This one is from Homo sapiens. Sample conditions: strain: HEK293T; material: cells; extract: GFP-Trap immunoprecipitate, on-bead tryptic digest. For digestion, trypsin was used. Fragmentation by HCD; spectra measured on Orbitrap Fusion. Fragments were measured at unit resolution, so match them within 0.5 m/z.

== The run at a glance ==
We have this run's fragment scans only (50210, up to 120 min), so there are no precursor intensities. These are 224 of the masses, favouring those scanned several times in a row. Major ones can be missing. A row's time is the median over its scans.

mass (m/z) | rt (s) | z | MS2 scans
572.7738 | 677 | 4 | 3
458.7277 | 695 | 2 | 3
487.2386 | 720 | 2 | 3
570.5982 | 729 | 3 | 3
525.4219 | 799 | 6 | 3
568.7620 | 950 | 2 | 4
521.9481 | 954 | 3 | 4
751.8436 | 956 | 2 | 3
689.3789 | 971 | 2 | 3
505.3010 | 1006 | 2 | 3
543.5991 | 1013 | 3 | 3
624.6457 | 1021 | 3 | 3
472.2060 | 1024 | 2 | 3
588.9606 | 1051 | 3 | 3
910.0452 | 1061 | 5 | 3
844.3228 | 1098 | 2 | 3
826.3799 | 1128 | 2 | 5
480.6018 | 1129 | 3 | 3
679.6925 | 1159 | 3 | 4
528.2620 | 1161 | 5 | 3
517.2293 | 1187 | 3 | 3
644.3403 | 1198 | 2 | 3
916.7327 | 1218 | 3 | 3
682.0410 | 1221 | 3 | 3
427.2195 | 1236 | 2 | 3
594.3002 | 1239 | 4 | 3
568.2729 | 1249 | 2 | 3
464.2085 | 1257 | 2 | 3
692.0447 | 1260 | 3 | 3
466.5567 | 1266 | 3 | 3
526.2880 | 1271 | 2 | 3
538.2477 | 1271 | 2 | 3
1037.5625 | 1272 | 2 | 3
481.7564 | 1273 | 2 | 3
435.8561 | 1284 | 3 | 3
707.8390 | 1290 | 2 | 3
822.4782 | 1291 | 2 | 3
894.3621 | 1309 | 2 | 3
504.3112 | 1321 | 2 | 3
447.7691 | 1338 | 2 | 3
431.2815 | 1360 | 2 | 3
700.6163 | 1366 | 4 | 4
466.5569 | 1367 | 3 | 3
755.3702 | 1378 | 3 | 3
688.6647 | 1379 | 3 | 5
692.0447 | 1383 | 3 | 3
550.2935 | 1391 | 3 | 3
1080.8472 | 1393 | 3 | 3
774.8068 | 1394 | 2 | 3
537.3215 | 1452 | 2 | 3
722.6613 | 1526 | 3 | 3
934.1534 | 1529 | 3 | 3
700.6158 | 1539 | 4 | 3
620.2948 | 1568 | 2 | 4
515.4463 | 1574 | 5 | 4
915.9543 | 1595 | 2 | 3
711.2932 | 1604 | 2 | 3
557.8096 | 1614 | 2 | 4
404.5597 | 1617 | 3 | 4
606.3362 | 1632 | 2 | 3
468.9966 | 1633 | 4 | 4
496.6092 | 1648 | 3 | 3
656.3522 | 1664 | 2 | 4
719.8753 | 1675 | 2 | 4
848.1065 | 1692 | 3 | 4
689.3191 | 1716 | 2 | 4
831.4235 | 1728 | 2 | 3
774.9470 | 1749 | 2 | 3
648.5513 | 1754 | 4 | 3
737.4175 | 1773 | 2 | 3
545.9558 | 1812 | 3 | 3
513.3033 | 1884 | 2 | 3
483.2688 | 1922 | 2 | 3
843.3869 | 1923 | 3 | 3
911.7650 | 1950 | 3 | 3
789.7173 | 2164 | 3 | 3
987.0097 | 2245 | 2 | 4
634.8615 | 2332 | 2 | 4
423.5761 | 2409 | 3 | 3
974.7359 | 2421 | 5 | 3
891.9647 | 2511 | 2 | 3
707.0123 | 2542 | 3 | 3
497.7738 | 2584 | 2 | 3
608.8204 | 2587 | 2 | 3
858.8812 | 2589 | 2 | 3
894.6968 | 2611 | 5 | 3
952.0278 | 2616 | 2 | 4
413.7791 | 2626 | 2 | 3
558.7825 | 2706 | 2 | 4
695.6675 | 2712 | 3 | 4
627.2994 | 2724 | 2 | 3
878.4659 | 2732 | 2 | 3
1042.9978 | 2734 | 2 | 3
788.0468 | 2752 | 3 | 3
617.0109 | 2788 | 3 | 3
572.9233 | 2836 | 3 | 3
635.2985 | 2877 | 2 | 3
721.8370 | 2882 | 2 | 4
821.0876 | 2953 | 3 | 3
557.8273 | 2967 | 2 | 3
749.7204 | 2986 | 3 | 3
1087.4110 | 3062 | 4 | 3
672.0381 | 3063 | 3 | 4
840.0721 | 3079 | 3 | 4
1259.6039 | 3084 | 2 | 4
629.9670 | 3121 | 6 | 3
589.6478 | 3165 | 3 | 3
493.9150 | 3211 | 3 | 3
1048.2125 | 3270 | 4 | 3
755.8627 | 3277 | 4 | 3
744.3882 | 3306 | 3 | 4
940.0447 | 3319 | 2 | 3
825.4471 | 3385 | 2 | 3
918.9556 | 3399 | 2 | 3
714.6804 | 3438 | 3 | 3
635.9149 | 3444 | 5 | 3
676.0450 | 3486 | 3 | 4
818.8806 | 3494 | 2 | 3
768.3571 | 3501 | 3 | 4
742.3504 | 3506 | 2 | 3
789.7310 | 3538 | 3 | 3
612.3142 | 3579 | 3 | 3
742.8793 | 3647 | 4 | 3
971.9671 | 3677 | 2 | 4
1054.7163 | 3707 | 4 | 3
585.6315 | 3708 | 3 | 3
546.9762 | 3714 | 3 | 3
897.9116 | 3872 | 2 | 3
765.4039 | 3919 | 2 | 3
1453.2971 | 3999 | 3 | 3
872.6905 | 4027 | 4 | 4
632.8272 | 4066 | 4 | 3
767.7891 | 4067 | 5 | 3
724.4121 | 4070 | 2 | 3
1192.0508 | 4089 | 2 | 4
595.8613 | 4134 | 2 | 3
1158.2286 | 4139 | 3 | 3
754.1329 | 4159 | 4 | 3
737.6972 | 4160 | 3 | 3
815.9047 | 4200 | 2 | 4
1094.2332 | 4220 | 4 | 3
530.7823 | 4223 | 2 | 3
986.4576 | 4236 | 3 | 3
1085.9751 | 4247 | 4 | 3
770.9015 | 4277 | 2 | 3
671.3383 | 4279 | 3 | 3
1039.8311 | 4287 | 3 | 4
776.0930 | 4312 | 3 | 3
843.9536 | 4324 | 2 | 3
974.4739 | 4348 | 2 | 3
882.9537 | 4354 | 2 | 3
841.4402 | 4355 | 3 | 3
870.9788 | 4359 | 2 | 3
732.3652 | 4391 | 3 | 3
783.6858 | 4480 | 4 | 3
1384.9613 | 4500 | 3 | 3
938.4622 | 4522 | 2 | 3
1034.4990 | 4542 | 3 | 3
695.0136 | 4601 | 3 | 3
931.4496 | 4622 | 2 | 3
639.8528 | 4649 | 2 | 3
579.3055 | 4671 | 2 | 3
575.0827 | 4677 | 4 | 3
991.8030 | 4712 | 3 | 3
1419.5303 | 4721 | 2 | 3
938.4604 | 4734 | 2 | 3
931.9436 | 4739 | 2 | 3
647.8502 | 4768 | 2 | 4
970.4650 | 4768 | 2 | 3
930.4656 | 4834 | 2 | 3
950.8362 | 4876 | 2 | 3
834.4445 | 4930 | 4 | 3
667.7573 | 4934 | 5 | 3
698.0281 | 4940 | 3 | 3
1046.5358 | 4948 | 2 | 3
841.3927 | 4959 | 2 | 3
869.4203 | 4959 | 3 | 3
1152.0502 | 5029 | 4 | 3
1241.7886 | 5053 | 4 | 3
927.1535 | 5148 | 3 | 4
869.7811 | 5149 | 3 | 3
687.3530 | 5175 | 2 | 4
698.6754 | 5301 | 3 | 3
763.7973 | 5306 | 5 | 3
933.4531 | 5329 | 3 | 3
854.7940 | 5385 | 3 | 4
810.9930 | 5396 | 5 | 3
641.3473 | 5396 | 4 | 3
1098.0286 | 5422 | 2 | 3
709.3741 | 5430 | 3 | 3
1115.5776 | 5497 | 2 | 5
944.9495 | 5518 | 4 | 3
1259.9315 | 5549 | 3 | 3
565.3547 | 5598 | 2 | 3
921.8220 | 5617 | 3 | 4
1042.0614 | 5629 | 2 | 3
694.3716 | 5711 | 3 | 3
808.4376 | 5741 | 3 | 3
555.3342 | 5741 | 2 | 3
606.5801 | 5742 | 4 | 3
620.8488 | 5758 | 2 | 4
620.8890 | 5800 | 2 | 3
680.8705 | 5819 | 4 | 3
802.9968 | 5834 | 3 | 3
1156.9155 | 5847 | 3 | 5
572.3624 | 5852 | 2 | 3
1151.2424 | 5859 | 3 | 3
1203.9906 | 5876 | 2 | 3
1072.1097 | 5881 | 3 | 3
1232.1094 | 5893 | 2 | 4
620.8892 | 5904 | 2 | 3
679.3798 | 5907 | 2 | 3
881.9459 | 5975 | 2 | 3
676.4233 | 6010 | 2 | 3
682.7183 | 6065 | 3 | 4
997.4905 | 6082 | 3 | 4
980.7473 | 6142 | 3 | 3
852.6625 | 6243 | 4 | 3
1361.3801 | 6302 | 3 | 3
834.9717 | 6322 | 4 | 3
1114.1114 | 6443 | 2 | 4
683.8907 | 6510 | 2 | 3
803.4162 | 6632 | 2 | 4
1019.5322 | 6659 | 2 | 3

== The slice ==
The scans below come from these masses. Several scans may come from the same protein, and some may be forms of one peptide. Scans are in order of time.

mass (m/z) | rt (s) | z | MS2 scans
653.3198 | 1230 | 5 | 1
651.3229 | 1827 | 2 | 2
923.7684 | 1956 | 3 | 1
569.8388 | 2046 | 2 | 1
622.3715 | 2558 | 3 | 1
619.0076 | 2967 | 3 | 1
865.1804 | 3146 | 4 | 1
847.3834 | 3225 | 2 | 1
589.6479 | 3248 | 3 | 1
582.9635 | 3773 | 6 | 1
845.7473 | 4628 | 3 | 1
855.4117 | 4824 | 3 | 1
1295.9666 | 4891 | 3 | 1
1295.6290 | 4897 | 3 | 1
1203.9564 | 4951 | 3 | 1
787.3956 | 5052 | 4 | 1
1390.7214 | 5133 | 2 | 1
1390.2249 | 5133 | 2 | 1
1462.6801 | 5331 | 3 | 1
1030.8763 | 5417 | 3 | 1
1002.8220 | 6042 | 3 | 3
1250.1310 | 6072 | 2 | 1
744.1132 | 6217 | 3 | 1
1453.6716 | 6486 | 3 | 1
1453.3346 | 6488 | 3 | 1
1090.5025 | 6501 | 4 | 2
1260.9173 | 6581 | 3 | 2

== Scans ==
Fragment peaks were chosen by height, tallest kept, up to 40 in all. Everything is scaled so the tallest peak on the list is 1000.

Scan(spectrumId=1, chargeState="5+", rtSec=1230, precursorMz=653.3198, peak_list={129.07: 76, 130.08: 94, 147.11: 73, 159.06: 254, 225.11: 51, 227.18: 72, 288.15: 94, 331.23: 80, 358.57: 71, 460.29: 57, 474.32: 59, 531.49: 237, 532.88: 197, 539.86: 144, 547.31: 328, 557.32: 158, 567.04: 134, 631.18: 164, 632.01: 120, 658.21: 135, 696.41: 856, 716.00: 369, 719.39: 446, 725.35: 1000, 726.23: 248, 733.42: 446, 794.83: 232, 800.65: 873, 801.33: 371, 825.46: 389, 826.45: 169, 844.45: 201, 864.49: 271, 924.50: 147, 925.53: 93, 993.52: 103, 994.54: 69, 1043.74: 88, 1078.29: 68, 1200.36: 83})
Proposed sequence: SHIRTDDVHAKDNTRPGANSPEMWSEAIK
Certainty: 0.99
Alternative assignments: none in contention
From: ATP-dependent RNA helicase DDX1 (DDX1, Q92499)
Matched peaks: 129.07 [y1-H2O+]; 130.08 [y1-NH3+]; 147.11 [y1+]; 159.06 [W immonium]; 225.11 [b2+]; 331.23 [y3+]; 460.29 [y4+]; 531.49 [b9++]; 547.31 [y5+]; 567.04 [b10++]; 631.18 [b11++]; 658.21 [b18+++]; 696.41 [b19+++]; 725.35 [b20+++]; 733.42 [y6+]; 800.65 [b22+++]; 825.46 [b7+]; 826.45 [b7+ isotope]; 844.45 [b23+++]; 864.49 [y7+]; 924.50 [b8+]; 925.53 [b8+ isotope]; 993.52 [y8+]; 994.54 [y8+ isotope]; 1043.74 [b19++]; 1078.29 [b20-H2O++]; 1200.36 [b22++]

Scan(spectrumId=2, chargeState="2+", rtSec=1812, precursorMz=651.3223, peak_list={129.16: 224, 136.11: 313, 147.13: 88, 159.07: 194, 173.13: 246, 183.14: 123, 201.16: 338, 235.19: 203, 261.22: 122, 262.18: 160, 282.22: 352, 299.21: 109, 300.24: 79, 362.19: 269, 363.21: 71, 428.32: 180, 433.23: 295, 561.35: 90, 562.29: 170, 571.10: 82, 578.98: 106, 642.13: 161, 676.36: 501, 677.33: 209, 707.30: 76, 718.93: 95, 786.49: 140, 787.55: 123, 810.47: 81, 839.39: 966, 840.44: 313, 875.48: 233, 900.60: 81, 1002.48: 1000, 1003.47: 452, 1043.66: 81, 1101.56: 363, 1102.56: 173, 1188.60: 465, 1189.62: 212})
Proposed sequence: ISVYYNEATGGK
Certainty: 0.99
Alternative assignments: none in contention
From: Tubulin beta chain (TUBB, P07437)
Matched peaks: 129.16 [y1-H2O+]; 136.11 [Y immonium]; 147.13 [y1+]; 173.13 [a2+]; 183.14 [b2-H2O+]; 201.16 [b2+]; 261.22 [y3+]; 282.22 [b3-H2O+]; 300.24 [b3+]; 362.19 [y4+]; 363.21 [y4+ isotope]; 433.23 [y5+]; 562.29 [y6+]; 676.36 [y7+]; 677.33 [y7+ isotope]; 839.39 [y8+]; 840.44 [y8+ isotope]; 1002.48 [y9+]; 1003.47 [y9+ isotope]; 1101.56 [y10+]; 1102.56 [y10+ isotope]; 1188.60 [y11+]; 1189.62 [y11+ isotope]

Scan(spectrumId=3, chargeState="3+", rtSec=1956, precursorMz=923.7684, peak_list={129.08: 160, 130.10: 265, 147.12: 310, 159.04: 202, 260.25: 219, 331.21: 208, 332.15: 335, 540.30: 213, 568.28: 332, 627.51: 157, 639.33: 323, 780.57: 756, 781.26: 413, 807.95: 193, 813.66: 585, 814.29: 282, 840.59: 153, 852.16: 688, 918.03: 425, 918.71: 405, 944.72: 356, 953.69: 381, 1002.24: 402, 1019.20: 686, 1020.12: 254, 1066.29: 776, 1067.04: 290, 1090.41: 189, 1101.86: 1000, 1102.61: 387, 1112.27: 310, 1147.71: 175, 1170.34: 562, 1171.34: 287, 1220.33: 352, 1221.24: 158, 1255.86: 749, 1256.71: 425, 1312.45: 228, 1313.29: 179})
Against scan 1, the neutral mass is about 493.28 Da lighter. Recurring here: that scan's y1+ and y3+. Shifted by that mass, divided by the ion's charge: that scan's b7+ to 332.15 (b3+ here), b22++ to 953.69 (b18++ here).
Proposed sequence: TDDVHAKDNTRPGANSPEMWSEAIK
Certainty: 0.99
Alternative assignments: none in contention
From: ATP-dependent RNA helicase DDX1 (DDX1, Q92499)
Matched peaks: 129.08 [y1-H2O+]; 130.10 [y1-NH3+]; 147.12 [y1+]; 159.04 [W immonium]; 260.25 [y2+]; 331.21 [y3+]; 332.15 [b3+]; 540.30 [a5+ or b10-H2O++]; 568.28 [b5+]; 627.51 [b11++]; 639.33 [b6+]; 780.57 [y21+++]; 813.66 [y22+++]; 840.59 [b16++]; 852.16 [y23+++]; 918.03 [parent-H2O+++]; 944.72 [y17++]; 953.69 [b18++]; 1002.24 [y18++]; 1019.20 [b19++]; 1066.29 [y19++]; 1090.41 [y9+]; 1101.86 [y20++]; 1112.27 [b20++]; 1170.34 [y21++]; 1220.33 [b22++]; 1255.86 [b23++]; 1312.45 [b24++]

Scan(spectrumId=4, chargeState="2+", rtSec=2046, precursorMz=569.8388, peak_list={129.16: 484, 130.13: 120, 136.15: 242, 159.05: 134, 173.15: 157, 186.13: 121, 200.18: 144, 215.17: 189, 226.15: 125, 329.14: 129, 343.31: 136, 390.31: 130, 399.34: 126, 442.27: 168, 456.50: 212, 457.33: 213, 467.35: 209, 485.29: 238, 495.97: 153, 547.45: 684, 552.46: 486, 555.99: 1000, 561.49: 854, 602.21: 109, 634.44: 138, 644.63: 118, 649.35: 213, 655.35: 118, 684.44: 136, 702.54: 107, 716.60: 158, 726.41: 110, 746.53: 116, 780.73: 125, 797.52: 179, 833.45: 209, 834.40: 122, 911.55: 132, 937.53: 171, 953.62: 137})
Proposed sequence: NARGQVGLVPK
Certainty: 0.98
Alternative assignments: none in contention
From: Cytoplasmic protein NCK2 (NCK2, O43639)
Matched peaks: 129.16 [y1-H2O+]; 186.13 [b2+]; 226.15 [y2-H2O+]; 343.31 [y3+]; 399.34 [b4+]; 456.50 [y4+]; 797.52 [y8+]; 953.62 [y9+]

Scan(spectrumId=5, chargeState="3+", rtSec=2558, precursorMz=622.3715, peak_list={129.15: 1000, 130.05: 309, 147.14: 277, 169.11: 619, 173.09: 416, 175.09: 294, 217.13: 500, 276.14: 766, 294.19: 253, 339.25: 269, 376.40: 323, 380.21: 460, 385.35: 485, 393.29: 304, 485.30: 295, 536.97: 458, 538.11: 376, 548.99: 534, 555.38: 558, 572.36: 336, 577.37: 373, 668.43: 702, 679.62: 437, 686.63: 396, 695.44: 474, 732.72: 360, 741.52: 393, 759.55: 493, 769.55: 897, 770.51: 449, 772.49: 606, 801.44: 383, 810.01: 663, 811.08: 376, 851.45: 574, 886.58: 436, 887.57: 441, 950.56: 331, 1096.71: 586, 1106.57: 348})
Proposed sequence: RGLNGGITPLNSISPLKK
Certainty: 0.90
Alternative assignments: none in contention
From: Cytoplasmic polyadenylation element-binding protein 4 (CPEB4, Q17RY0)
Matched peaks: 129.15 [a1+ or y1-H2O+]; 147.14 [y1+]; 385.35 [b8++]; 485.30 [y4+]; 548.99 [y10++]; 555.38 [b6+]; 572.36 [y5+]; 668.43 [b7+]; 769.55 [b8+]; 770.51 [b8+ isotope]; 772.49 [y7+]; 886.58 [y8+]; 1096.71 [y10+]

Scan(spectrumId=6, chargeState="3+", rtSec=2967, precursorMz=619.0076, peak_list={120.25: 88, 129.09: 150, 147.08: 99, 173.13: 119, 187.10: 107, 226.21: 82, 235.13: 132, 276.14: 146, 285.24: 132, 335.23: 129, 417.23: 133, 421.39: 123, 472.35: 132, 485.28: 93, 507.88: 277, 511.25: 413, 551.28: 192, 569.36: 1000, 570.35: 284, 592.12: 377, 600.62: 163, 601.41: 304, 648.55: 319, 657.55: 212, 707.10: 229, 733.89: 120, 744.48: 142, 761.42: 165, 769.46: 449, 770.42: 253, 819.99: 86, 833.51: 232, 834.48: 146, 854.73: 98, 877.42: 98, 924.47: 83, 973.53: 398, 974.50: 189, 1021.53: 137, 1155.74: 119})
Proposed sequence: FGALKGAVDGGLSIPHSTK
Certainty: 0.99
Alternative assignments: none in contention
From: Large ribosomal subunit protein uL18 (RPL5, P46777)
Matched peaks: 129.09 [y1-H2O+]; 147.08 [y1+]; 187.10 [b2-H2O+]; 276.14 [b3+]; 285.24 [y5++]; 335.23 [y3+]; 421.39 [b9-H2O++]; 472.35 [y4+]; 507.88 [b16+++]; 551.28 [y5-H2O+ or y17+++]; 569.36 [y5+]; 570.35 [y5+ isotope]; 733.89 [y15++]; 744.48 [b8+]; 769.46 [y7+]; 770.42 [y7+ isotope]; 854.73 [y18++]; 973.53 [b11+]; 974.50 [b11+ isotope]

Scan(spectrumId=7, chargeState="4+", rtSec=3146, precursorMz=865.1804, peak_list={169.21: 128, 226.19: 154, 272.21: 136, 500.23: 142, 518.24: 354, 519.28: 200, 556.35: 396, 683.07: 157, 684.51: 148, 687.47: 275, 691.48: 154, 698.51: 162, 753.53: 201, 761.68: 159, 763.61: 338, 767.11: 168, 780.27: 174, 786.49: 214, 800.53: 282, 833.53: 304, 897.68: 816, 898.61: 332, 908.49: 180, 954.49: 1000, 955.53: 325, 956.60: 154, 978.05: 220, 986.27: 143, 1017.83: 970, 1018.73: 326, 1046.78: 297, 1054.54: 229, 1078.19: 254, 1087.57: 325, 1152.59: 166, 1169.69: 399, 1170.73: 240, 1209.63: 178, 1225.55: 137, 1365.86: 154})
Proposed sequence: GM(ox)QGPPHPHGIQGGPGSQGIQGPVSQGPLMGLNPR at M+1
Certainty: 0.85
Alternative assignments: anything else, 0.15
From: pre-mRNA 3' end processing protein WDR33 (WDR33, Q9C0J8)
Matched peaks: 272.21 [y2+]; 556.35 [y5+]; 684.51 [b14++]; 687.47 [y6+]; 761.68 [b16++]; 763.61 [b24+++]; 800.53 [y7+]; 897.68 [b19++ or y8+]; 954.49 [y9+]; 1017.83 [b21++]; 1046.78 [b22++]; 1152.59 [y11-NH3+]; 1169.69 [y11+]; 1170.73 [y11+ isotope]; 1365.86 [y13+]

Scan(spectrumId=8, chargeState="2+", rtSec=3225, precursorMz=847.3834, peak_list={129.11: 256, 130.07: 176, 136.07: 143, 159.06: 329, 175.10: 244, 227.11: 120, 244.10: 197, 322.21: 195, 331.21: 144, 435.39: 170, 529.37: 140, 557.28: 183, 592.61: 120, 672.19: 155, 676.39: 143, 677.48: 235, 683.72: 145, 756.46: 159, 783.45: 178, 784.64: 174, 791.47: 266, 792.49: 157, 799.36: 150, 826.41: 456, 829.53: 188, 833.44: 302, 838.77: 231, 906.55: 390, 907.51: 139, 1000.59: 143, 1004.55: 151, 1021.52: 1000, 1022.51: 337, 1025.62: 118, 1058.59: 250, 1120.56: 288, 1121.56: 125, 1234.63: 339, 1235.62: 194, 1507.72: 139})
Proposed sequence: WGSENVDDNNQLFR
Certainty: 0.99
Alternative assignments: none in contention
From: DEP domain-containing protein 1A (DEPDC1, Q5TB30)
Matched peaks: 175.10 [y1+]; 227.11 [b2-NH3+]; 244.10 [b2+]; 322.21 [y2+]; 331.21 [b3+]; 435.39 [y3+]; 557.28 [b5-NH3+]; 677.48 [y5+]; 791.47 [y6+]; 792.49 [y6+ isotope]; 906.55 [y7+]; 907.51 [y7+ isotope]; 1004.55 [y8-NH3+]; 1021.52 [y8+]; 1022.51 [y8+ isotope]; 1120.56 [y9+]; 1121.56 [y9+ isotope]; 1234.63 [y10+]; 1235.62 [y10+ isotope]; 1507.72 [y13+]

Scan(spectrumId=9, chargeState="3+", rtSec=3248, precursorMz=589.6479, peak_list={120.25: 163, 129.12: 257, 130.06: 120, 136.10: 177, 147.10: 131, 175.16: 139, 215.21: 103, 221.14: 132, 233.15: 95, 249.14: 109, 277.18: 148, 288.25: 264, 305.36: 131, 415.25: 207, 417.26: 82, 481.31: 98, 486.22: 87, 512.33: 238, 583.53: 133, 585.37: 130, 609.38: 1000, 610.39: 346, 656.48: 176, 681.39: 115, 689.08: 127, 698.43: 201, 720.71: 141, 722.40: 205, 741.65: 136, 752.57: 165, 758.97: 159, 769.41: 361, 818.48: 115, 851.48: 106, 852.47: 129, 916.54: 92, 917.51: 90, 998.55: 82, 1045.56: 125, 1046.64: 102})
Proposed sequence: NGKDLGLAFEIPPHMK
Certainty: 0.99
Alternative assignments: none in contention
From: ATP-dependent RNA helicase DDX1 (DDX1, Q92499)
Matched peaks: 120.25 [F immonium]; 129.12 [y1-H2O+]; 147.10 [y1+]; 305.36 [y5++]; 415.25 [y3+ or b4+]; 512.33 [y4+]; 585.37 [b6+]; 609.38 [y5+]; 610.39 [y5+ isotope]; 681.39 [b7-NH3+]; 698.43 [b7+]; 722.40 [y6+]; 769.41 [b8+]; 851.48 [y7+]; 916.54 [b9+]; 998.55 [y8+]; 1045.56 [b10+]; 1046.64 [b10+ isotope]

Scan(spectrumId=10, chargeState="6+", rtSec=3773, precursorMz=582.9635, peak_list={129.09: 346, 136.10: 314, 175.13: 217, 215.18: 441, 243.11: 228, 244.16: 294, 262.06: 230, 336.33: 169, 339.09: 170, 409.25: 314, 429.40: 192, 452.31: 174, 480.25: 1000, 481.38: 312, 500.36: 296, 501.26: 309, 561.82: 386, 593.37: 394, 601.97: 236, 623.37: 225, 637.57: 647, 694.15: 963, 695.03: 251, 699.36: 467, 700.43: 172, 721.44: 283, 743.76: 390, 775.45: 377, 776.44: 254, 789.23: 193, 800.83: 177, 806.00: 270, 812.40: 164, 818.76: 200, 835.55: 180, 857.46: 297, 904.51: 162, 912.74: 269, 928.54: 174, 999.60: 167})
Proposed sequence: VTNRDIICQIAYARIEGDM(ox)IVCAAYAHELPK
Certainty: 0.90
Alternative assignments: none in contention
From: Large ribosomal subunit protein uL18 (RPL5, P46777)
Matched peaks: 129.09 [y1-H2O+]; 136.10 [Y immonium]; 244.16 [y2+]; 429.40 [y7++]; 500.36 [y9++]; 623.37 [y5+]; 694.15 [y6+]; 695.03 [y6+ isotope]; 699.36 [b6+]; 700.43 [b6+ isotope]; 812.40 [b7+]; 857.46 [y7+]; 928.54 [y8+]; 999.60 [y9+]

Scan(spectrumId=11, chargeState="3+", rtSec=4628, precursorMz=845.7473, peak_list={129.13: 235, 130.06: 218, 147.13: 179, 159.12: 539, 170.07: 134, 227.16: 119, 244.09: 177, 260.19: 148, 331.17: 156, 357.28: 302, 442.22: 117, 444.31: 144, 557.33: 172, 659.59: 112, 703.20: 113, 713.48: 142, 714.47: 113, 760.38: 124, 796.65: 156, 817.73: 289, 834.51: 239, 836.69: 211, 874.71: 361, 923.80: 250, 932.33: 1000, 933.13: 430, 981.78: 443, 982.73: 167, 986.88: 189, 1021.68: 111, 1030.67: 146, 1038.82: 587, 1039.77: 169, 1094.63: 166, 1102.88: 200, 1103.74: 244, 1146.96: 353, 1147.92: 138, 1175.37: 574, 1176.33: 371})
Proposed sequence: WGSENVDDNNQLFRFPATSPLK
Certainty: 0.99
Alternative assignments: none in contention
From: DEP domain-containing protein 1A (DEPDC1, Q5TB30)
Matched peaks: 129.13 [y1-H2O+]; 147.13 [y1+]; 159.12 [W immonium]; 244.09 [b2+]; 260.19 [y2+]; 331.17 [b3+]; 357.28 [y3+]; 442.22 [b4-H2O+]; 444.31 [y4+]; 557.33 [b5-NH3+ or b10-H2O++]; 703.20 [y12++]; 713.48 [y7+]; 874.71 [y15++]; 932.33 [y16++]; 981.78 [y17++]; 986.88 [b17-H2O++]; 1038.82 [y18++]; 1102.88 [y19++]; 1146.96 [y20++]; 1175.37 [y21++]

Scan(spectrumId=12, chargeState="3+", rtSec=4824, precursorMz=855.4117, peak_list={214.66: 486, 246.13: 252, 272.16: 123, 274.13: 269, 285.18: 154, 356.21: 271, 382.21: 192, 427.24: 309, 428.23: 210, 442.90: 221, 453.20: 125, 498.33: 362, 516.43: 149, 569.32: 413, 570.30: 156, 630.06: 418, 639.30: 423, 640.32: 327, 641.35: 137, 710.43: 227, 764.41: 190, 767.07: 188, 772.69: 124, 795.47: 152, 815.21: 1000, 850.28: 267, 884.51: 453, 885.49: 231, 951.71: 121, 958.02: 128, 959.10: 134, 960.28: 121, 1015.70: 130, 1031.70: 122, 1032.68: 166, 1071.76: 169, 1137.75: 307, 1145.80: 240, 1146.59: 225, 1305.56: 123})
Proposed sequence: SWMEDSLNRADNIFPFPDRPR at M+1
Certainty: 0.99
Alternative assignments: none in contention
From: Cytoplasmic polyadenylation element-binding protein 4 (CPEB4, Q17RY0)
Matched peaks: 214.66 [y3++]; 246.13 [a2+]; 272.16 [y2+]; 274.13 [b2+]; 442.90 [y7++]; 516.43 [y8++]; 630.06 [y10++]; 639.30 [y16+++]; 710.43 [b12++]; 764.41 [y19+++]; 767.07 [b13++]; 884.51 [y7+]; 885.49 [y7+ isotope]; 958.02 [y16++]; 1015.70 [y17++]; 1031.70 [y8+]; 1137.75 [b19-H2O++]; 1145.80 [y19++]; 1305.56 [b11+]

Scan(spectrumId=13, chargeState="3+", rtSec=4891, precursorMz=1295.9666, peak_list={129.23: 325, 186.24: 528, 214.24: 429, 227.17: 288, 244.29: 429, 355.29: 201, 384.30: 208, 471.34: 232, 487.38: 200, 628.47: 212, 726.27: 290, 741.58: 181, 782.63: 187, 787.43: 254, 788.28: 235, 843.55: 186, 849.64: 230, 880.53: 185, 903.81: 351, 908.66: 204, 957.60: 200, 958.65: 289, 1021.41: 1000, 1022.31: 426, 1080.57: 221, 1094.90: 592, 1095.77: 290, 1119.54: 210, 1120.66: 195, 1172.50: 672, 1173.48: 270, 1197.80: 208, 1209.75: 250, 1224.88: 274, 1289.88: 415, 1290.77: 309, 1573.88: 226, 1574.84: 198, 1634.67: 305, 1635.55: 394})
Proposed sequence: NVSTSKPEFEFTTLDFPELQGAENNMSEIQKQPK at M+2
Certainty: 0.75
Alternative assignments: NVSTSKPEFEFTTLDFPELQ(deam)GAENNMSEIQKQPK at M+1, 0.05; NVSTSKPEFEFTTLDFPELQGAEN(deam)NMSEIQKQPK at M+1, 0.05; anything else, 0.15
Either deamidation, or the instrument picked a heavier isotope.
From: Selenocysteine insertion sequence-binding protein 2 (SECISBP2, Q96T21)
Matched peaks (top candidate): 129.23 [y1-H2O+]; 186.24 [a2+]; 214.24 [b2+]; 227.17 [y2-NH3+]; 244.29 [y2+]; 355.29 [y3-NH3+]; 384.30 [b4-H2O+]; 471.34 [b5-H2O+]; 628.47 [y5+]; 741.58 [y6+]; 782.63 [b14-H2O++]; 787.43 [y14++]; 843.55 [b8+]; 957.60 [y8+]; 1021.41 [y18++]; 1094.90 [y19++]; 1119.54 [b10+]; 1573.88 [y14+]; 1574.84 [y14+ isotope]; 1634.67 [y28++]

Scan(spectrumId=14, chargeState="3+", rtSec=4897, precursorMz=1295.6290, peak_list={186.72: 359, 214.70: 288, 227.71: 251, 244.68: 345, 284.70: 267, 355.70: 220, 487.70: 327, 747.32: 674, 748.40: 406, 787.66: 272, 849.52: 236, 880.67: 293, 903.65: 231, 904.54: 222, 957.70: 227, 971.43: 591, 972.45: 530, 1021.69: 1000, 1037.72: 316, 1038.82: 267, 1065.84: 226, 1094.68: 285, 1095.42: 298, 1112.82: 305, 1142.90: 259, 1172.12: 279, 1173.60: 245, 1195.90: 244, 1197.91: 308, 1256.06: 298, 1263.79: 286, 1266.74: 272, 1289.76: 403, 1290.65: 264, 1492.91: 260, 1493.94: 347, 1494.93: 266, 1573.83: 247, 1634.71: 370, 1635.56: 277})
Proposed sequence: NVSTSKPEFEFTTLDFPELQGAENNMSEIQKQPK at M+1
Certainty: 0.35
Alternative assignments: anything else, 0.65
From: Selenocysteine insertion sequence-binding protein 2 (SECISBP2, Q96T21), if the peptide is right
Matched peaks: 186.72 [y3++]; 787.66 [y14++]; 957.70 [y8+]; 971.43 [b17++]; 1094.68 [y19++]; 1266.74 [b11+]; 1573.83 [y14+]; 1634.71 [y28++]

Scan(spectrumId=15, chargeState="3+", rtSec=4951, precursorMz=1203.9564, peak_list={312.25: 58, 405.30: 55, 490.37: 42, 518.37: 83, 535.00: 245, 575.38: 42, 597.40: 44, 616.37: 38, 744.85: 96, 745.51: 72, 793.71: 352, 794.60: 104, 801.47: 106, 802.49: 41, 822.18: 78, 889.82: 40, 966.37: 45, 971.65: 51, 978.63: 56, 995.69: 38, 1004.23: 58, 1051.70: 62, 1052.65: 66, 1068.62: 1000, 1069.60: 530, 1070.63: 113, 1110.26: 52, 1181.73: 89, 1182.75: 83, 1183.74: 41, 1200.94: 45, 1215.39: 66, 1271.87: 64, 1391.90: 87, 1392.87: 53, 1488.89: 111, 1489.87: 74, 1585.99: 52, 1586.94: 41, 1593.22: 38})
Proposed sequence: TPLLGDGPRAPFNQEGQSTGPPPLIPGLGQQGAQGR at M+1
Certainty: 0.75
Alternative assignments: anything else, 0.25
From: pre-mRNA 3' end processing protein WDR33 (WDR33, Q9C0J8), if the peptide is right
Matched peaks: 312.25 [b3+]; 535.00 [y11++]; 597.40 [b6+]; 616.37 [y6+]; 744.85 [y15++]; 793.71 [y16++]; 801.47 [y8+]; 802.49 [y8+ isotope]; 822.18 [y17++]; 971.65 [y10+]; 978.63 [b10+]; 1051.70 [y11-NH3+]; 1068.62 [y11+]; 1069.60 [y11+ isotope]; 1181.73 [y12+]; 1182.75 [y12+ isotope]; 1391.90 [y14+]; 1392.87 [y14+ isotope]; 1488.89 [y15+]; 1489.87 [y15+ isotope]; 1585.99 [y16+]; 1586.94 [y16+ isotope]

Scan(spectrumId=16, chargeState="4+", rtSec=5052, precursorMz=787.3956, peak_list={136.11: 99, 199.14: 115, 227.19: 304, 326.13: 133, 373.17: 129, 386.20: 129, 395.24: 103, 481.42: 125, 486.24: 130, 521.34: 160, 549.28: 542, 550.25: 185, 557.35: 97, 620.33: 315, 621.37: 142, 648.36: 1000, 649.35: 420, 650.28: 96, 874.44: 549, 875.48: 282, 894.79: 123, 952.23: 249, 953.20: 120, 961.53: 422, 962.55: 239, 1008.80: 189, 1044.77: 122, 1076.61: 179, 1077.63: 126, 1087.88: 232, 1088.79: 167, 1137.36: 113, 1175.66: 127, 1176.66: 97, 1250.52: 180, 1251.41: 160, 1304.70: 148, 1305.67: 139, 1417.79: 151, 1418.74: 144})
Proposed sequence: RDNYVPEVSALDQEIIEVDPDTKEMLK
Certainty: 0.99
Alternative assignments: none in contention
From: Small ribosomal subunit protein eS17 (RPS17, P08708)
Matched peaks: 136.11 [Y immonium]; 373.17 [b6++ or y3-H2O+]; 386.20 [b3+]; 481.42 [y8++]; 549.28 [b4+]; 550.25 [b4+ isotope]; 620.33 [a5+]; 648.36 [b5+ or y5+]; 874.44 [b7+]; 875.48 [b7+ isotope]; 894.79 [y15++]; 952.23 [y16++]; 961.53 [y8+]; 962.55 [y8+ isotope]; 1008.80 [y17++]; 1076.61 [y9+]; 1077.63 [y9+ isotope]; 1087.88 [y19++]; 1137.36 [y20++]; 1175.66 [y10+]; 1176.66 [y10+ isotope]; 1250.52 [y22++ or b22++]; 1304.70 [y11+]; 1305.67 [y11+ isotope]; 1417.79 [y12+]; 1418.74 [y12+ isotope]

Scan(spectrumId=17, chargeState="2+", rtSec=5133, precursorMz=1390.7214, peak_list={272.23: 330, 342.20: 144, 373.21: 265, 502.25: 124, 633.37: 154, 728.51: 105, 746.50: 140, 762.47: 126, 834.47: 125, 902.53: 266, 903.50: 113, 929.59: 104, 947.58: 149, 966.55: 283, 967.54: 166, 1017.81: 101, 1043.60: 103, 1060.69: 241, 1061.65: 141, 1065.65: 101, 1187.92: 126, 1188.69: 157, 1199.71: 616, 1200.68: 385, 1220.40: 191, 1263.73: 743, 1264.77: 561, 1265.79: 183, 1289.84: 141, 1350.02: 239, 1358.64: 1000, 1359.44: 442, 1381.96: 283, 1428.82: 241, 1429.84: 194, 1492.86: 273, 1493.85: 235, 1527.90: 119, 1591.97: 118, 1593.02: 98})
Proposed sequence: LLDFGSLSNLQVTQ(deam)PTVGM(ox)NFKTPR
Certainty: 0.70
Alternative assignments: LLDFGSLSNLQVTQPTVGM(ox)NFKTPR at M+1, 0.15; LLDFGSLSNLQ(deam)VTQPTVGM(ox)NFKTPR, 0.10
From: Small ribosomal subunit protein eS17 (RPS17, P08708)
Matched peaks (top candidate): 272.23 [y2+]; 342.20 [b3+]; 373.21 [y3+]; 633.37 [b6+]; 728.51 [b7-H2O+]; 746.50 [b7+]; 762.47 [y6+]; 929.59 [b9-H2O+]; 947.58 [b9+]; 966.55 [y8+]; 967.54 [y8+ isotope]; 1043.60 [b10-NH3+]; 1060.69 [b10+]; 1061.65 [b10+ isotope]; 1065.65 [y9+]; 1188.69 [b11+]; 1220.40 [y22++]; 1263.73 [y11+]; 1264.77 [y11+ isotope]; 1381.96 [parent-H2O++]; 1493.85 [y13+]

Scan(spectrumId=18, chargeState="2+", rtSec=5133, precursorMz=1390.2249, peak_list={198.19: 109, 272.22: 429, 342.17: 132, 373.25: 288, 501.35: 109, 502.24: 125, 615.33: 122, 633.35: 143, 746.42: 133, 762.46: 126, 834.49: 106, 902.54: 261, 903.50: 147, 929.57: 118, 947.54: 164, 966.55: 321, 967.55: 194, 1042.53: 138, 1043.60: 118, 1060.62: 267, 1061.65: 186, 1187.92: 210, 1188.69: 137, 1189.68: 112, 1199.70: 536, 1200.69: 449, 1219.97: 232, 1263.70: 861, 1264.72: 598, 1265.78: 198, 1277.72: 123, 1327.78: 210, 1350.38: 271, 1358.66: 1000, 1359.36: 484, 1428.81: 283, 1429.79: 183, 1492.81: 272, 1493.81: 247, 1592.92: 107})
Proposed sequence: LLDFGSLSNLQVTQPTVGM(ox)NFKTPR
Certainty: 0.99
Alternative assignments: none in contention
From: Small ribosomal subunit protein eS17 (RPS17, P08708)
Matched peaks: 272.22 [y2+]; 342.17 [b3+]; 373.25 [y3+]; 501.35 [y4+]; 615.33 [b6-H2O+]; 633.35 [b6+]; 746.42 [b7+]; 762.46 [y6+]; 929.57 [b9-H2O+]; 947.54 [b9+]; 966.55 [y8+]; 967.55 [y8+ isotope]; 1042.53 [b10-H2O+]; 1060.62 [b10+]; 1061.65 [b10+ isotope]; 1188.69 [b11+]; 1189.68 [b11+ isotope]; 1219.97 [y22++]; 1263.70 [y11+]; 1264.72 [y11+ isotope]; 1492.81 [y13+]; 1493.81 [y13+ isotope]

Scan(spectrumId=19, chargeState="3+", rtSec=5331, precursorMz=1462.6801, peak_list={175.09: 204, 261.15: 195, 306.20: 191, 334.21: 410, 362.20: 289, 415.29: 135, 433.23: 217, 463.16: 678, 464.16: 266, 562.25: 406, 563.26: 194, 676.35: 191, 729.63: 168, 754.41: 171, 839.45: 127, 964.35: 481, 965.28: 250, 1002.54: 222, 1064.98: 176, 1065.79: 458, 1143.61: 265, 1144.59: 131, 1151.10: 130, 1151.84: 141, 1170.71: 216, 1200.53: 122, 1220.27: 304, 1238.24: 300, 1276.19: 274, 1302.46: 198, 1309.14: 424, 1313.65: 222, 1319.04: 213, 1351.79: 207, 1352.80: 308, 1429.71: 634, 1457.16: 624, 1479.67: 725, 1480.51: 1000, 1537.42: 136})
Proposed sequence: FWEVISDEHGIDPTGTYHGDSDLQLDRISVYYNEATGGK at M+1
Certainty: 0.35
Alternative assignments: FWEVISDEHGIDPTGTYHGDSDLQ(deam)LDRISVYYNEATGGK, 0.30; anything else, 0.35
From: Tubulin beta chain (TUBB, P07437), if the peptide is right
Matched peaks (top candidate): 261.15 [y3+]; 306.20 [a2+]; 334.21 [b2+]; 362.20 [y4+]; 415.29 [y5-H2O+]; 433.23 [y5+]; 463.16 [b3+]; 464.16 [b3+ isotope]; 562.25 [y6+ or b4+]; 676.35 [y7+]; 729.63 [y13++]; 839.45 [y8+]; 1002.54 [y9+]; 1064.98 [y19++]; 1143.61 [b9+]; 1144.59 [b9+ isotope]; 1151.10 [y21++]; 1200.53 [b10+]; 1313.65 [b11+]; 1351.79 [y24++]; 1479.67 [y27++]

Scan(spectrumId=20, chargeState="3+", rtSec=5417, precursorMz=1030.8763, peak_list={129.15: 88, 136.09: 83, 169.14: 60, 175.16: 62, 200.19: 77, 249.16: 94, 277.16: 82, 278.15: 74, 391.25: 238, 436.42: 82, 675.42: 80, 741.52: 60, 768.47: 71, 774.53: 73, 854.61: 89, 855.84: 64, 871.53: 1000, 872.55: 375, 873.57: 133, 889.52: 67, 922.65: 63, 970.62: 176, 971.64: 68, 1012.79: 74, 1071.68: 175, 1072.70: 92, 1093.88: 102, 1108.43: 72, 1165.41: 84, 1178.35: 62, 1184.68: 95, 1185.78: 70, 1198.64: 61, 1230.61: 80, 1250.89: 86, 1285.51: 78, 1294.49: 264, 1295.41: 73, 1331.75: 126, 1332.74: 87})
Proposed sequence: IYNISGNGSPLADSKEIFLTVPVGGGESLR
Certainty: 0.90
Alternative assignments: none in contention
From: Borealin (CDCA8, Q53HL2)
Matched peaks: 136.09 [Y immonium]; 175.16 [y1+]; 249.16 [a2+]; 277.16 [b2+]; 391.25 [b3+]; 436.42 [y9++]; 675.42 [y7+]; 774.53 [y8+]; 871.53 [y9+]; 872.55 [y9+ isotope]; 889.52 [b9-NH3+]; 970.62 [y10+]; 971.64 [y10+ isotope]; 1071.68 [y11+]; 1072.70 [y11+ isotope]; 1165.41 [y23++]; 1184.68 [y12+]; 1185.78 [y12+ isotope]; 1250.89 [y25++]; 1294.49 [y26++ or b26++]; 1331.75 [y13+]; 1332.74 [y13+ isotope]

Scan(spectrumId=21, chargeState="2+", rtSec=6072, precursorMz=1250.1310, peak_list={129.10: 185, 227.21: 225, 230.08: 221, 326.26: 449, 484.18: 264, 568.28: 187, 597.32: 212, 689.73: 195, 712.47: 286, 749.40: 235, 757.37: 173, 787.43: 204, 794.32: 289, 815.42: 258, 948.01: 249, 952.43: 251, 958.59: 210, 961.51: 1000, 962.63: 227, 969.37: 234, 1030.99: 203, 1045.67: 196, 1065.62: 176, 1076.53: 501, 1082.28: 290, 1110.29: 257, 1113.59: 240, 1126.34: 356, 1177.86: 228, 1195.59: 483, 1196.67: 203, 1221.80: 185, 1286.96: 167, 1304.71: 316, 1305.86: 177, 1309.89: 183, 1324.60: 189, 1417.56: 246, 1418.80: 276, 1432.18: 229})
Relative to scan 16, this peptide measures about 647.31 Da lighter. The peaks in common include that scan's y8+, y9+, y11+ and y12+. Shifted by that mass: that scan's b7+ to 227.21 (b2+ here).
Proposed sequence: PEVSALDQEIIEVDPDTKEMLK
Certainty: 0.99
Alternative assignments: none in contention
From: Small ribosomal subunit protein eS17 (RPS17, P08708)
Matched peaks: 129.10 [y1-H2O+]; 227.21 [b2+]; 326.26 [b3+]; 484.18 [b5+]; 597.32 [b6+]; 712.47 [b7+]; 749.40 [y6+]; 952.43 [b9-NH3+]; 961.51 [y8+]; 962.63 [y8+ isotope]; 969.37 [b9+]; 1065.62 [b10-NH3+]; 1076.53 [y9+]; 1082.28 [b10+]; 1195.59 [b11+]; 1196.67 [b11+ isotope]; 1304.71 [y11+]; 1305.86 [y11+ isotope]; 1324.60 [b12+]; 1417.56 [y12+]

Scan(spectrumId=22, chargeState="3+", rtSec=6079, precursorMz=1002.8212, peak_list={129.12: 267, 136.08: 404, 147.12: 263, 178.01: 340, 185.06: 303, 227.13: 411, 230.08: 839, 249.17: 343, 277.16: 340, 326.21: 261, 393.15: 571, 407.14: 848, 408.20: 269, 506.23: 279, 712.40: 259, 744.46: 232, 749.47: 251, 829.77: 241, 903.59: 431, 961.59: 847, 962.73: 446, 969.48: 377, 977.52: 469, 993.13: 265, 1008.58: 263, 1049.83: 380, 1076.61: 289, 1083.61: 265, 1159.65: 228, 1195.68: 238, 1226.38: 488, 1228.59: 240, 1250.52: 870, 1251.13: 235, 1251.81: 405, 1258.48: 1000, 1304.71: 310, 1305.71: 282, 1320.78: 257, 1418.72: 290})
Proposed sequence: DNYVP(ox)EVSALDQEIIEVDPDTKEMLK
Certainty: 0.20
Alternative assignments: DNYVPEVSALDQEIIEVDPDTKEM(ox)LK, 0.15; anything else, 0.65
Positional isomers that this scan does not fully resolve.
From: Small ribosomal subunit protein eS17 (RPS17, P08708), if the peptide is right
Matched peaks (top candidate): 129.12 [y1-H2O+]; 136.08 [Y immonium]; 147.12 [y1+]; 230.08 [b2+]; 393.15 [b3+]; 749.47 [y6+]; 961.59 [y8+]; 962.73 [y8+ isotope]; 1008.58 [y17++]; 1076.61 [y9+]; 1258.48 [y22++]; 1304.71 [y11+]; 1305.71 [y11+ isotope]

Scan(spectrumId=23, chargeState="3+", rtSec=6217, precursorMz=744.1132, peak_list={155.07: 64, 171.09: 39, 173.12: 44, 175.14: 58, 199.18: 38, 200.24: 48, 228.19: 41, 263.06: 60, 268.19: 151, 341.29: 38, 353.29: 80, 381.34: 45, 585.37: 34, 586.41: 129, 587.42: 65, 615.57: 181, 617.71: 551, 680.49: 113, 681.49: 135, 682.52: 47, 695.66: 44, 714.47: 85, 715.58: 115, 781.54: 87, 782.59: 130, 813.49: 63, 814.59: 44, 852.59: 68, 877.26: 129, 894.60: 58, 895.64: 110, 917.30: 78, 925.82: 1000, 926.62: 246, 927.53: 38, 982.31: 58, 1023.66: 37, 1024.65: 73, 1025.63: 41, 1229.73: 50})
Proposed sequence: GPLIPPLLSLPPPPWGRGPIR
Certainty: 0.90
Alternative assignments: none in contention
From: Proline-rich protein 3 (PRR3, P79522)
Matched peaks: 155.07 [b2+]; 175.14 [y1+]; 268.19 [b3+]; 353.29 [a4+]; 381.34 [b4+]; 585.37 [y16+++]; 615.57 [y11++]; 617.71 [y17+++]; 695.66 [b14++]; 715.58 [y13++]; 877.26 [y16++]; 925.82 [y17++]; 982.31 [y18++]; 1229.73 [y11+]

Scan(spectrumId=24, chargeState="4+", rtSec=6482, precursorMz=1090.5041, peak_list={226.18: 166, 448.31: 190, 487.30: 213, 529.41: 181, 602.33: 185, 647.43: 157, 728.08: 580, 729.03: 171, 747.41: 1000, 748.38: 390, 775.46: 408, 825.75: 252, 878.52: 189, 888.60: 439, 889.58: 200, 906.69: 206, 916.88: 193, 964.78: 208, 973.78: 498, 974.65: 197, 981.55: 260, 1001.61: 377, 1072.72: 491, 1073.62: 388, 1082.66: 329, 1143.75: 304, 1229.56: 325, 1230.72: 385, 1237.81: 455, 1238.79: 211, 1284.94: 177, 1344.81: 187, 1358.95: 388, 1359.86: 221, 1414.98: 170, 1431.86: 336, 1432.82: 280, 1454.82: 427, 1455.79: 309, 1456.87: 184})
Proposed sequence: FGMDKIYEGQVEVTGDEYNVESIDGQPGAFTCYLDAGLAR at M+1
Certainty: 0.90
Alternative assignments: none in contention
From: Large ribosomal subunit protein uL18 (RPL5, P46777)
Matched peaks: 226.18 [b4++]; 487.30 [y5+]; 602.33 [y6+]; 728.08 [y14++]; 878.52 [y8+]; 981.55 [y9+]; 1082.66 [y10+]; 1229.56 [y11+]; 1230.72 [y23++]; 1431.86 [y27++]; 1454.82 [y14+]; 1455.79 [y14+ isotope]

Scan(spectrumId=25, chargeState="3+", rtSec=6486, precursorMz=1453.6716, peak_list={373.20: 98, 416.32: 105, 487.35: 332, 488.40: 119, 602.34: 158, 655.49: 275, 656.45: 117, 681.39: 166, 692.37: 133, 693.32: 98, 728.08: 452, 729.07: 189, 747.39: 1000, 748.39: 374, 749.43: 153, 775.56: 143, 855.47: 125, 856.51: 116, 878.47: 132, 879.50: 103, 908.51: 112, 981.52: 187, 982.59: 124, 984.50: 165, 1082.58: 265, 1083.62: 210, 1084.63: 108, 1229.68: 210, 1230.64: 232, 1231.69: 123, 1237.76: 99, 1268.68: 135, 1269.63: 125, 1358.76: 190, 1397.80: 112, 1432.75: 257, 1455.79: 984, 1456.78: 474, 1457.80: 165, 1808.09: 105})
Proposed sequence: FGMDKIYEGQVEVTGDEYNVESIDGQPGAFTCYLDAGLAR at M+1
Certainty: 0.90
Alternative assignments: none in contention
From: Large ribosomal subunit protein uL18 (RPL5, P46777)
Matched peaks: 416.32 [y4+]; 487.35 [y5+]; 488.40 [y5+ isotope]; 602.34 [y6+]; 692.37 [b6+]; 728.08 [y14++]; 855.47 [b7+]; 878.47 [y8+]; 981.52 [y9+]; 982.59 [y9+ isotope]; 984.50 [b8+]; 1082.58 [y10+]; 1083.62 [y10+ isotope]; 1229.68 [y11+]; 1230.64 [y23++]; 1268.68 [b11+]; 1269.63 [b11+ isotope]; 1397.80 [b12+]

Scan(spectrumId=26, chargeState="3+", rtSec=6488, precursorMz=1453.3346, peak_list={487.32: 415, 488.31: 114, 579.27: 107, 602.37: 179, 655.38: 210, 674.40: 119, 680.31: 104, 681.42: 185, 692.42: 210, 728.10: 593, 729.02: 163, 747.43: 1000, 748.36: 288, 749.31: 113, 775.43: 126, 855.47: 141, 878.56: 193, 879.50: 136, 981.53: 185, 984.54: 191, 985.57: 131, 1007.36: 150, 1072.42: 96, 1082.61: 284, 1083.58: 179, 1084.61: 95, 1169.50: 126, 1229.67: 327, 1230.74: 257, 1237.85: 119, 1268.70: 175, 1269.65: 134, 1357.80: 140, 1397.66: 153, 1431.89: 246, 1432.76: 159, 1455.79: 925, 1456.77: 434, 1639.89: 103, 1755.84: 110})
Proposed sequence: FGMDKIYEGQVEVTGDEYNVESIDGQPGAFTCYLDAGLAR
Certainty: 0.90
Alternative assignments: none in contention
From: Large ribosomal subunit protein uL18 (RPL5, P46777)
Matched peaks: 487.32 [y5+]; 488.31 [y5+ isotope]; 579.27 [b5+]; 602.37 [y6+]; 674.40 [b6-H2O+]; 692.42 [b6+]; 728.10 [y14++]; 855.47 [b7+]; 878.56 [y8+]; 879.50 [y8+ isotope]; 981.53 [y9+]; 984.54 [b8+]; 985.57 [b8+ isotope]; 1082.61 [y10+]; 1083.58 [y10+ isotope]; 1169.50 [b10+]; 1229.67 [y11+]; 1268.70 [b11+]; 1269.65 [b11+ isotope]; 1357.80 [y13+]; 1397.66 [b12+]; 1431.89 [y27++]; 1639.89 [y16+]

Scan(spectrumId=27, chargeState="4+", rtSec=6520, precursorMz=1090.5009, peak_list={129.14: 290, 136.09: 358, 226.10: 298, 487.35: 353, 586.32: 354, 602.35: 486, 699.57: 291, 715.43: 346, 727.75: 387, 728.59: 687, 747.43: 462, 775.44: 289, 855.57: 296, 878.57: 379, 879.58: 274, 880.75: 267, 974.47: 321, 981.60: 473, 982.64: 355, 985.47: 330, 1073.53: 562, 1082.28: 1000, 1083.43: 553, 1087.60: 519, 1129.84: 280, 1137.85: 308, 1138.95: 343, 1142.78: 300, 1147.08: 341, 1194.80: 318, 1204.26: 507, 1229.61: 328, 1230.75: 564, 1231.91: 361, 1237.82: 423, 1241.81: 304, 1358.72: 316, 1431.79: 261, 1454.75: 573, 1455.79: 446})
Proposed sequence: FGMDKIYEGQVEVTGDEYN(deam)VESIDGQPGAFTCYLDAGLAR
Certainty: 0.15
Alternative assignments: FGMDKIYEGQVEVTGDEYNVESIDGQ(deam)PGAFTCYLDAGLAR, 0.10; FGMDKIYEGQ(deam)VEVTGDEYNVESIDGQPGAFTCYLDAGLAR, 0.10; anything else, 0.65
Positional isomers that this scan does not fully resolve.
From: Large ribosomal subunit protein uL18 (RPL5, P46777), if the peptide is right
Matched peaks (top candidate): 136.09 [Y immonium]; 226.10 [b4++]; 487.35 [y5+]; 602.35 [y6+]; 699.57 [b12++]; 715.43 [y7+]; 855.57 [b7+]; 878.57 [y8+]; 879.58 [y8+ isotope]; 981.60 [y9+]; 982.64 [y9+ isotope]; 1129.84 [b20-H2O++ or b20-NH3++]; 1138.95 [b20++]; 1229.61 [y11+]; 1454.75 [y14+]; 1455.79 [y14+ isotope]

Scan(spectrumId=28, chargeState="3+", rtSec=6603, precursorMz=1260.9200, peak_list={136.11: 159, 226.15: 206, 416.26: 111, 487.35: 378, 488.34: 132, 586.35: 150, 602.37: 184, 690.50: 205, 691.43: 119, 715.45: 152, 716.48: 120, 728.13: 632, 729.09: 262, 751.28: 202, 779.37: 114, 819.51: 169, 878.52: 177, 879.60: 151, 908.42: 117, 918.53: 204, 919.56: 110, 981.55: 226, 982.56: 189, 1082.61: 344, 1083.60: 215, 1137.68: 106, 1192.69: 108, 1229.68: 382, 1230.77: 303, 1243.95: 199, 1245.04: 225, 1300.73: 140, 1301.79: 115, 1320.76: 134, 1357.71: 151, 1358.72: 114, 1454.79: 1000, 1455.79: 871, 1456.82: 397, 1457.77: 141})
Proposed sequence: IYEGQVEVTGDEYNVESIDGQPGAFTCYLDAGLAR at M+1
Certainty: 0.90
Alternative assignments: none in contention
From: Large ribosomal subunit protein uL18 (RPL5, P46777)
Matched peaks: 136.11 [Y immonium]; 416.26 [y4+]; 487.35 [y5+]; 488.34 [y5+ isotope]; 602.37 [y6+]; 690.50 [b6+]; 691.43 [b6+ isotope]; 715.45 [y7+]; 728.13 [y14++]; 819.51 [b7+]; 878.52 [y8+]; 918.53 [b8+]; 919.56 [b8+ isotope]; 981.55 [y9+]; 1082.61 [y10+]; 1083.60 [y10+ isotope]; 1229.68 [y11+]; 1300.73 [y12+]; 1301.79 [y12+ isotope]; 1320.76 [b12+]; 1357.71 [y13+]; 1358.72 [y13+ isotope]; 1454.79 [y14+]; 1455.79 [y14+ isotope]

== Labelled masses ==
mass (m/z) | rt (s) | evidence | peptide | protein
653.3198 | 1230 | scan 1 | SHIRTDDVHAKDNTRPGANSPEMWSEAIK | DDX1
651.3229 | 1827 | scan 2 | ISVYYNEATGGK | TUBB
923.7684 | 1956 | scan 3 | TDDVHAKDNTRPGANSPEMWSEAIK | DDX1
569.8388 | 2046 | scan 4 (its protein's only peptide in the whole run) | NARGQVGLVPK | NCK2 (rests on one peptide)
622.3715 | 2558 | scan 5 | RGLNGGITPLNSISPLKK | CPEB4
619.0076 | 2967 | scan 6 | FGALKGAVDGGLSIPHSTK | RPL5
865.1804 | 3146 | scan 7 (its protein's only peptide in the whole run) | GM(ox)QGPPHPHGIQGGPGSQGIQGPVSQGPLMGLNPR at M+1 | WDR33 (rests on one peptide)
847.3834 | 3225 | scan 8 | WGSENVDDNNQLFR | DEPDC1
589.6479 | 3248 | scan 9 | NGKDLGLAFEIPPHMK | DDX1
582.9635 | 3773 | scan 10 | VTNRDIICQIAYARIEGDM(ox)IVCAAYAHELPK | RPL5
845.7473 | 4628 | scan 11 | WGSENVDDNNQLFRFPATSPLK | DEPDC1
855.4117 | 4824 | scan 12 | SWMEDSLNRADNIFPFPDRPR at M+1 | CPEB4
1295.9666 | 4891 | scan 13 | NVSTSKPEFEFTTLDFPELQGAENNMSEIQKQPK at M+2 (uncertain) | SECISBP2
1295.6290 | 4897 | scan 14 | NVSTSKPEFEFTTLDFPELQGAENNMSEIQKQPK at M+1 (only a guess) | SECISBP2, if the peptide is right
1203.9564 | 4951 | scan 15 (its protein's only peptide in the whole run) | TPLLGDGPRAPFNQEGQSTGPPPLIPGLGQQGAQGR at M+1 (uncertain) | WDR33, if the peptide is right (rests on one peptide)
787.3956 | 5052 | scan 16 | RDNYVPEVSALDQEIIEVDPDTKEMLK | RPS17
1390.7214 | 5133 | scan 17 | LLDFGSLSNLQVTQ(deam)PTVGM(ox)NFKTPR (modification uncertain) | RPS17
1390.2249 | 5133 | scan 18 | LLDFGSLSNLQVTQPTVGM(ox)NFKTPR | RPS17
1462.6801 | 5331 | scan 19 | FWEVISDEHGIDPTGTYHGDSDLQLDRISVYYNEATGGK at M+1 (only a guess) | TUBB, if the peptide is right
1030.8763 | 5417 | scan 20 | IYNISGNGSPLADSKEIFLTVPVGGGESLR | CDCA8
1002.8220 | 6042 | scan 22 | DNYVP(ox)EVSALDQEIIEVDPDTKEMLK (only a guess) | RPS17, if the peptide is right
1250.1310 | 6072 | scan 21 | PEVSALDQEIIEVDPDTKEMLK | RPS17
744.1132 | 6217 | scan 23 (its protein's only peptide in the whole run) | GPLIPPLLSLPPPPWGRGPIR | PRR3 (rests on one peptide)
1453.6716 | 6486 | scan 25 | FGMDKIYEGQVEVTGDEYNVESIDGQPGAFTCYLDAGLAR at M+1 | RPL5
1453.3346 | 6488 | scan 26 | FGMDKIYEGQVEVTGDEYNVESIDGQPGAFTCYLDAGLAR | RPL5
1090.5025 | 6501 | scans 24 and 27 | FGMDKIYEGQVEVTGDEYNVESIDGQPGAFTCYLDAGLAR at M+1 | RPL5
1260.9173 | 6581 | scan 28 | IYEGQVEVTGDEYNVESIDGQPGAFTCYLDAGLAR at M+1 | RPL5

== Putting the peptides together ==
- Scans 1, 3 and 9: 3 peptides of ATP-dependent RNA helicase DDX1 (DDX1, Q92499). These scans cover residues 208-223 and 462-490 of its 740 residues.
- Scans 5 and 12: 2 peptides of Cytoplasmic polyadenylation element-binding protein 4 (CPEB4, Q17RY0). These scans cover residues 319-336 and 359-379 of its 729 residues.
- Scans 6, 10, 24, 25, 26 and 28: 4 peptides of Large ribosomal subunit protein uL18 (RPL5, P46777). These scans cover residues 55-85, 113-152 and 160-178 of its 297 residues. Scan 27 may belong here too.
- Scans 8 and 11: 2 peptides of DEP domain-containing protein 1A (DEPDC1, Q5TB30). These scans cover residues 92-113 of its 811 residues.
- Scans 16, 17, 18 and 21: 3 peptides of Small ribosomal subunit protein eS17 (RPS17, P08708). These scans cover residues 81-132 of its 135 residues. Scan 22 may belong here too.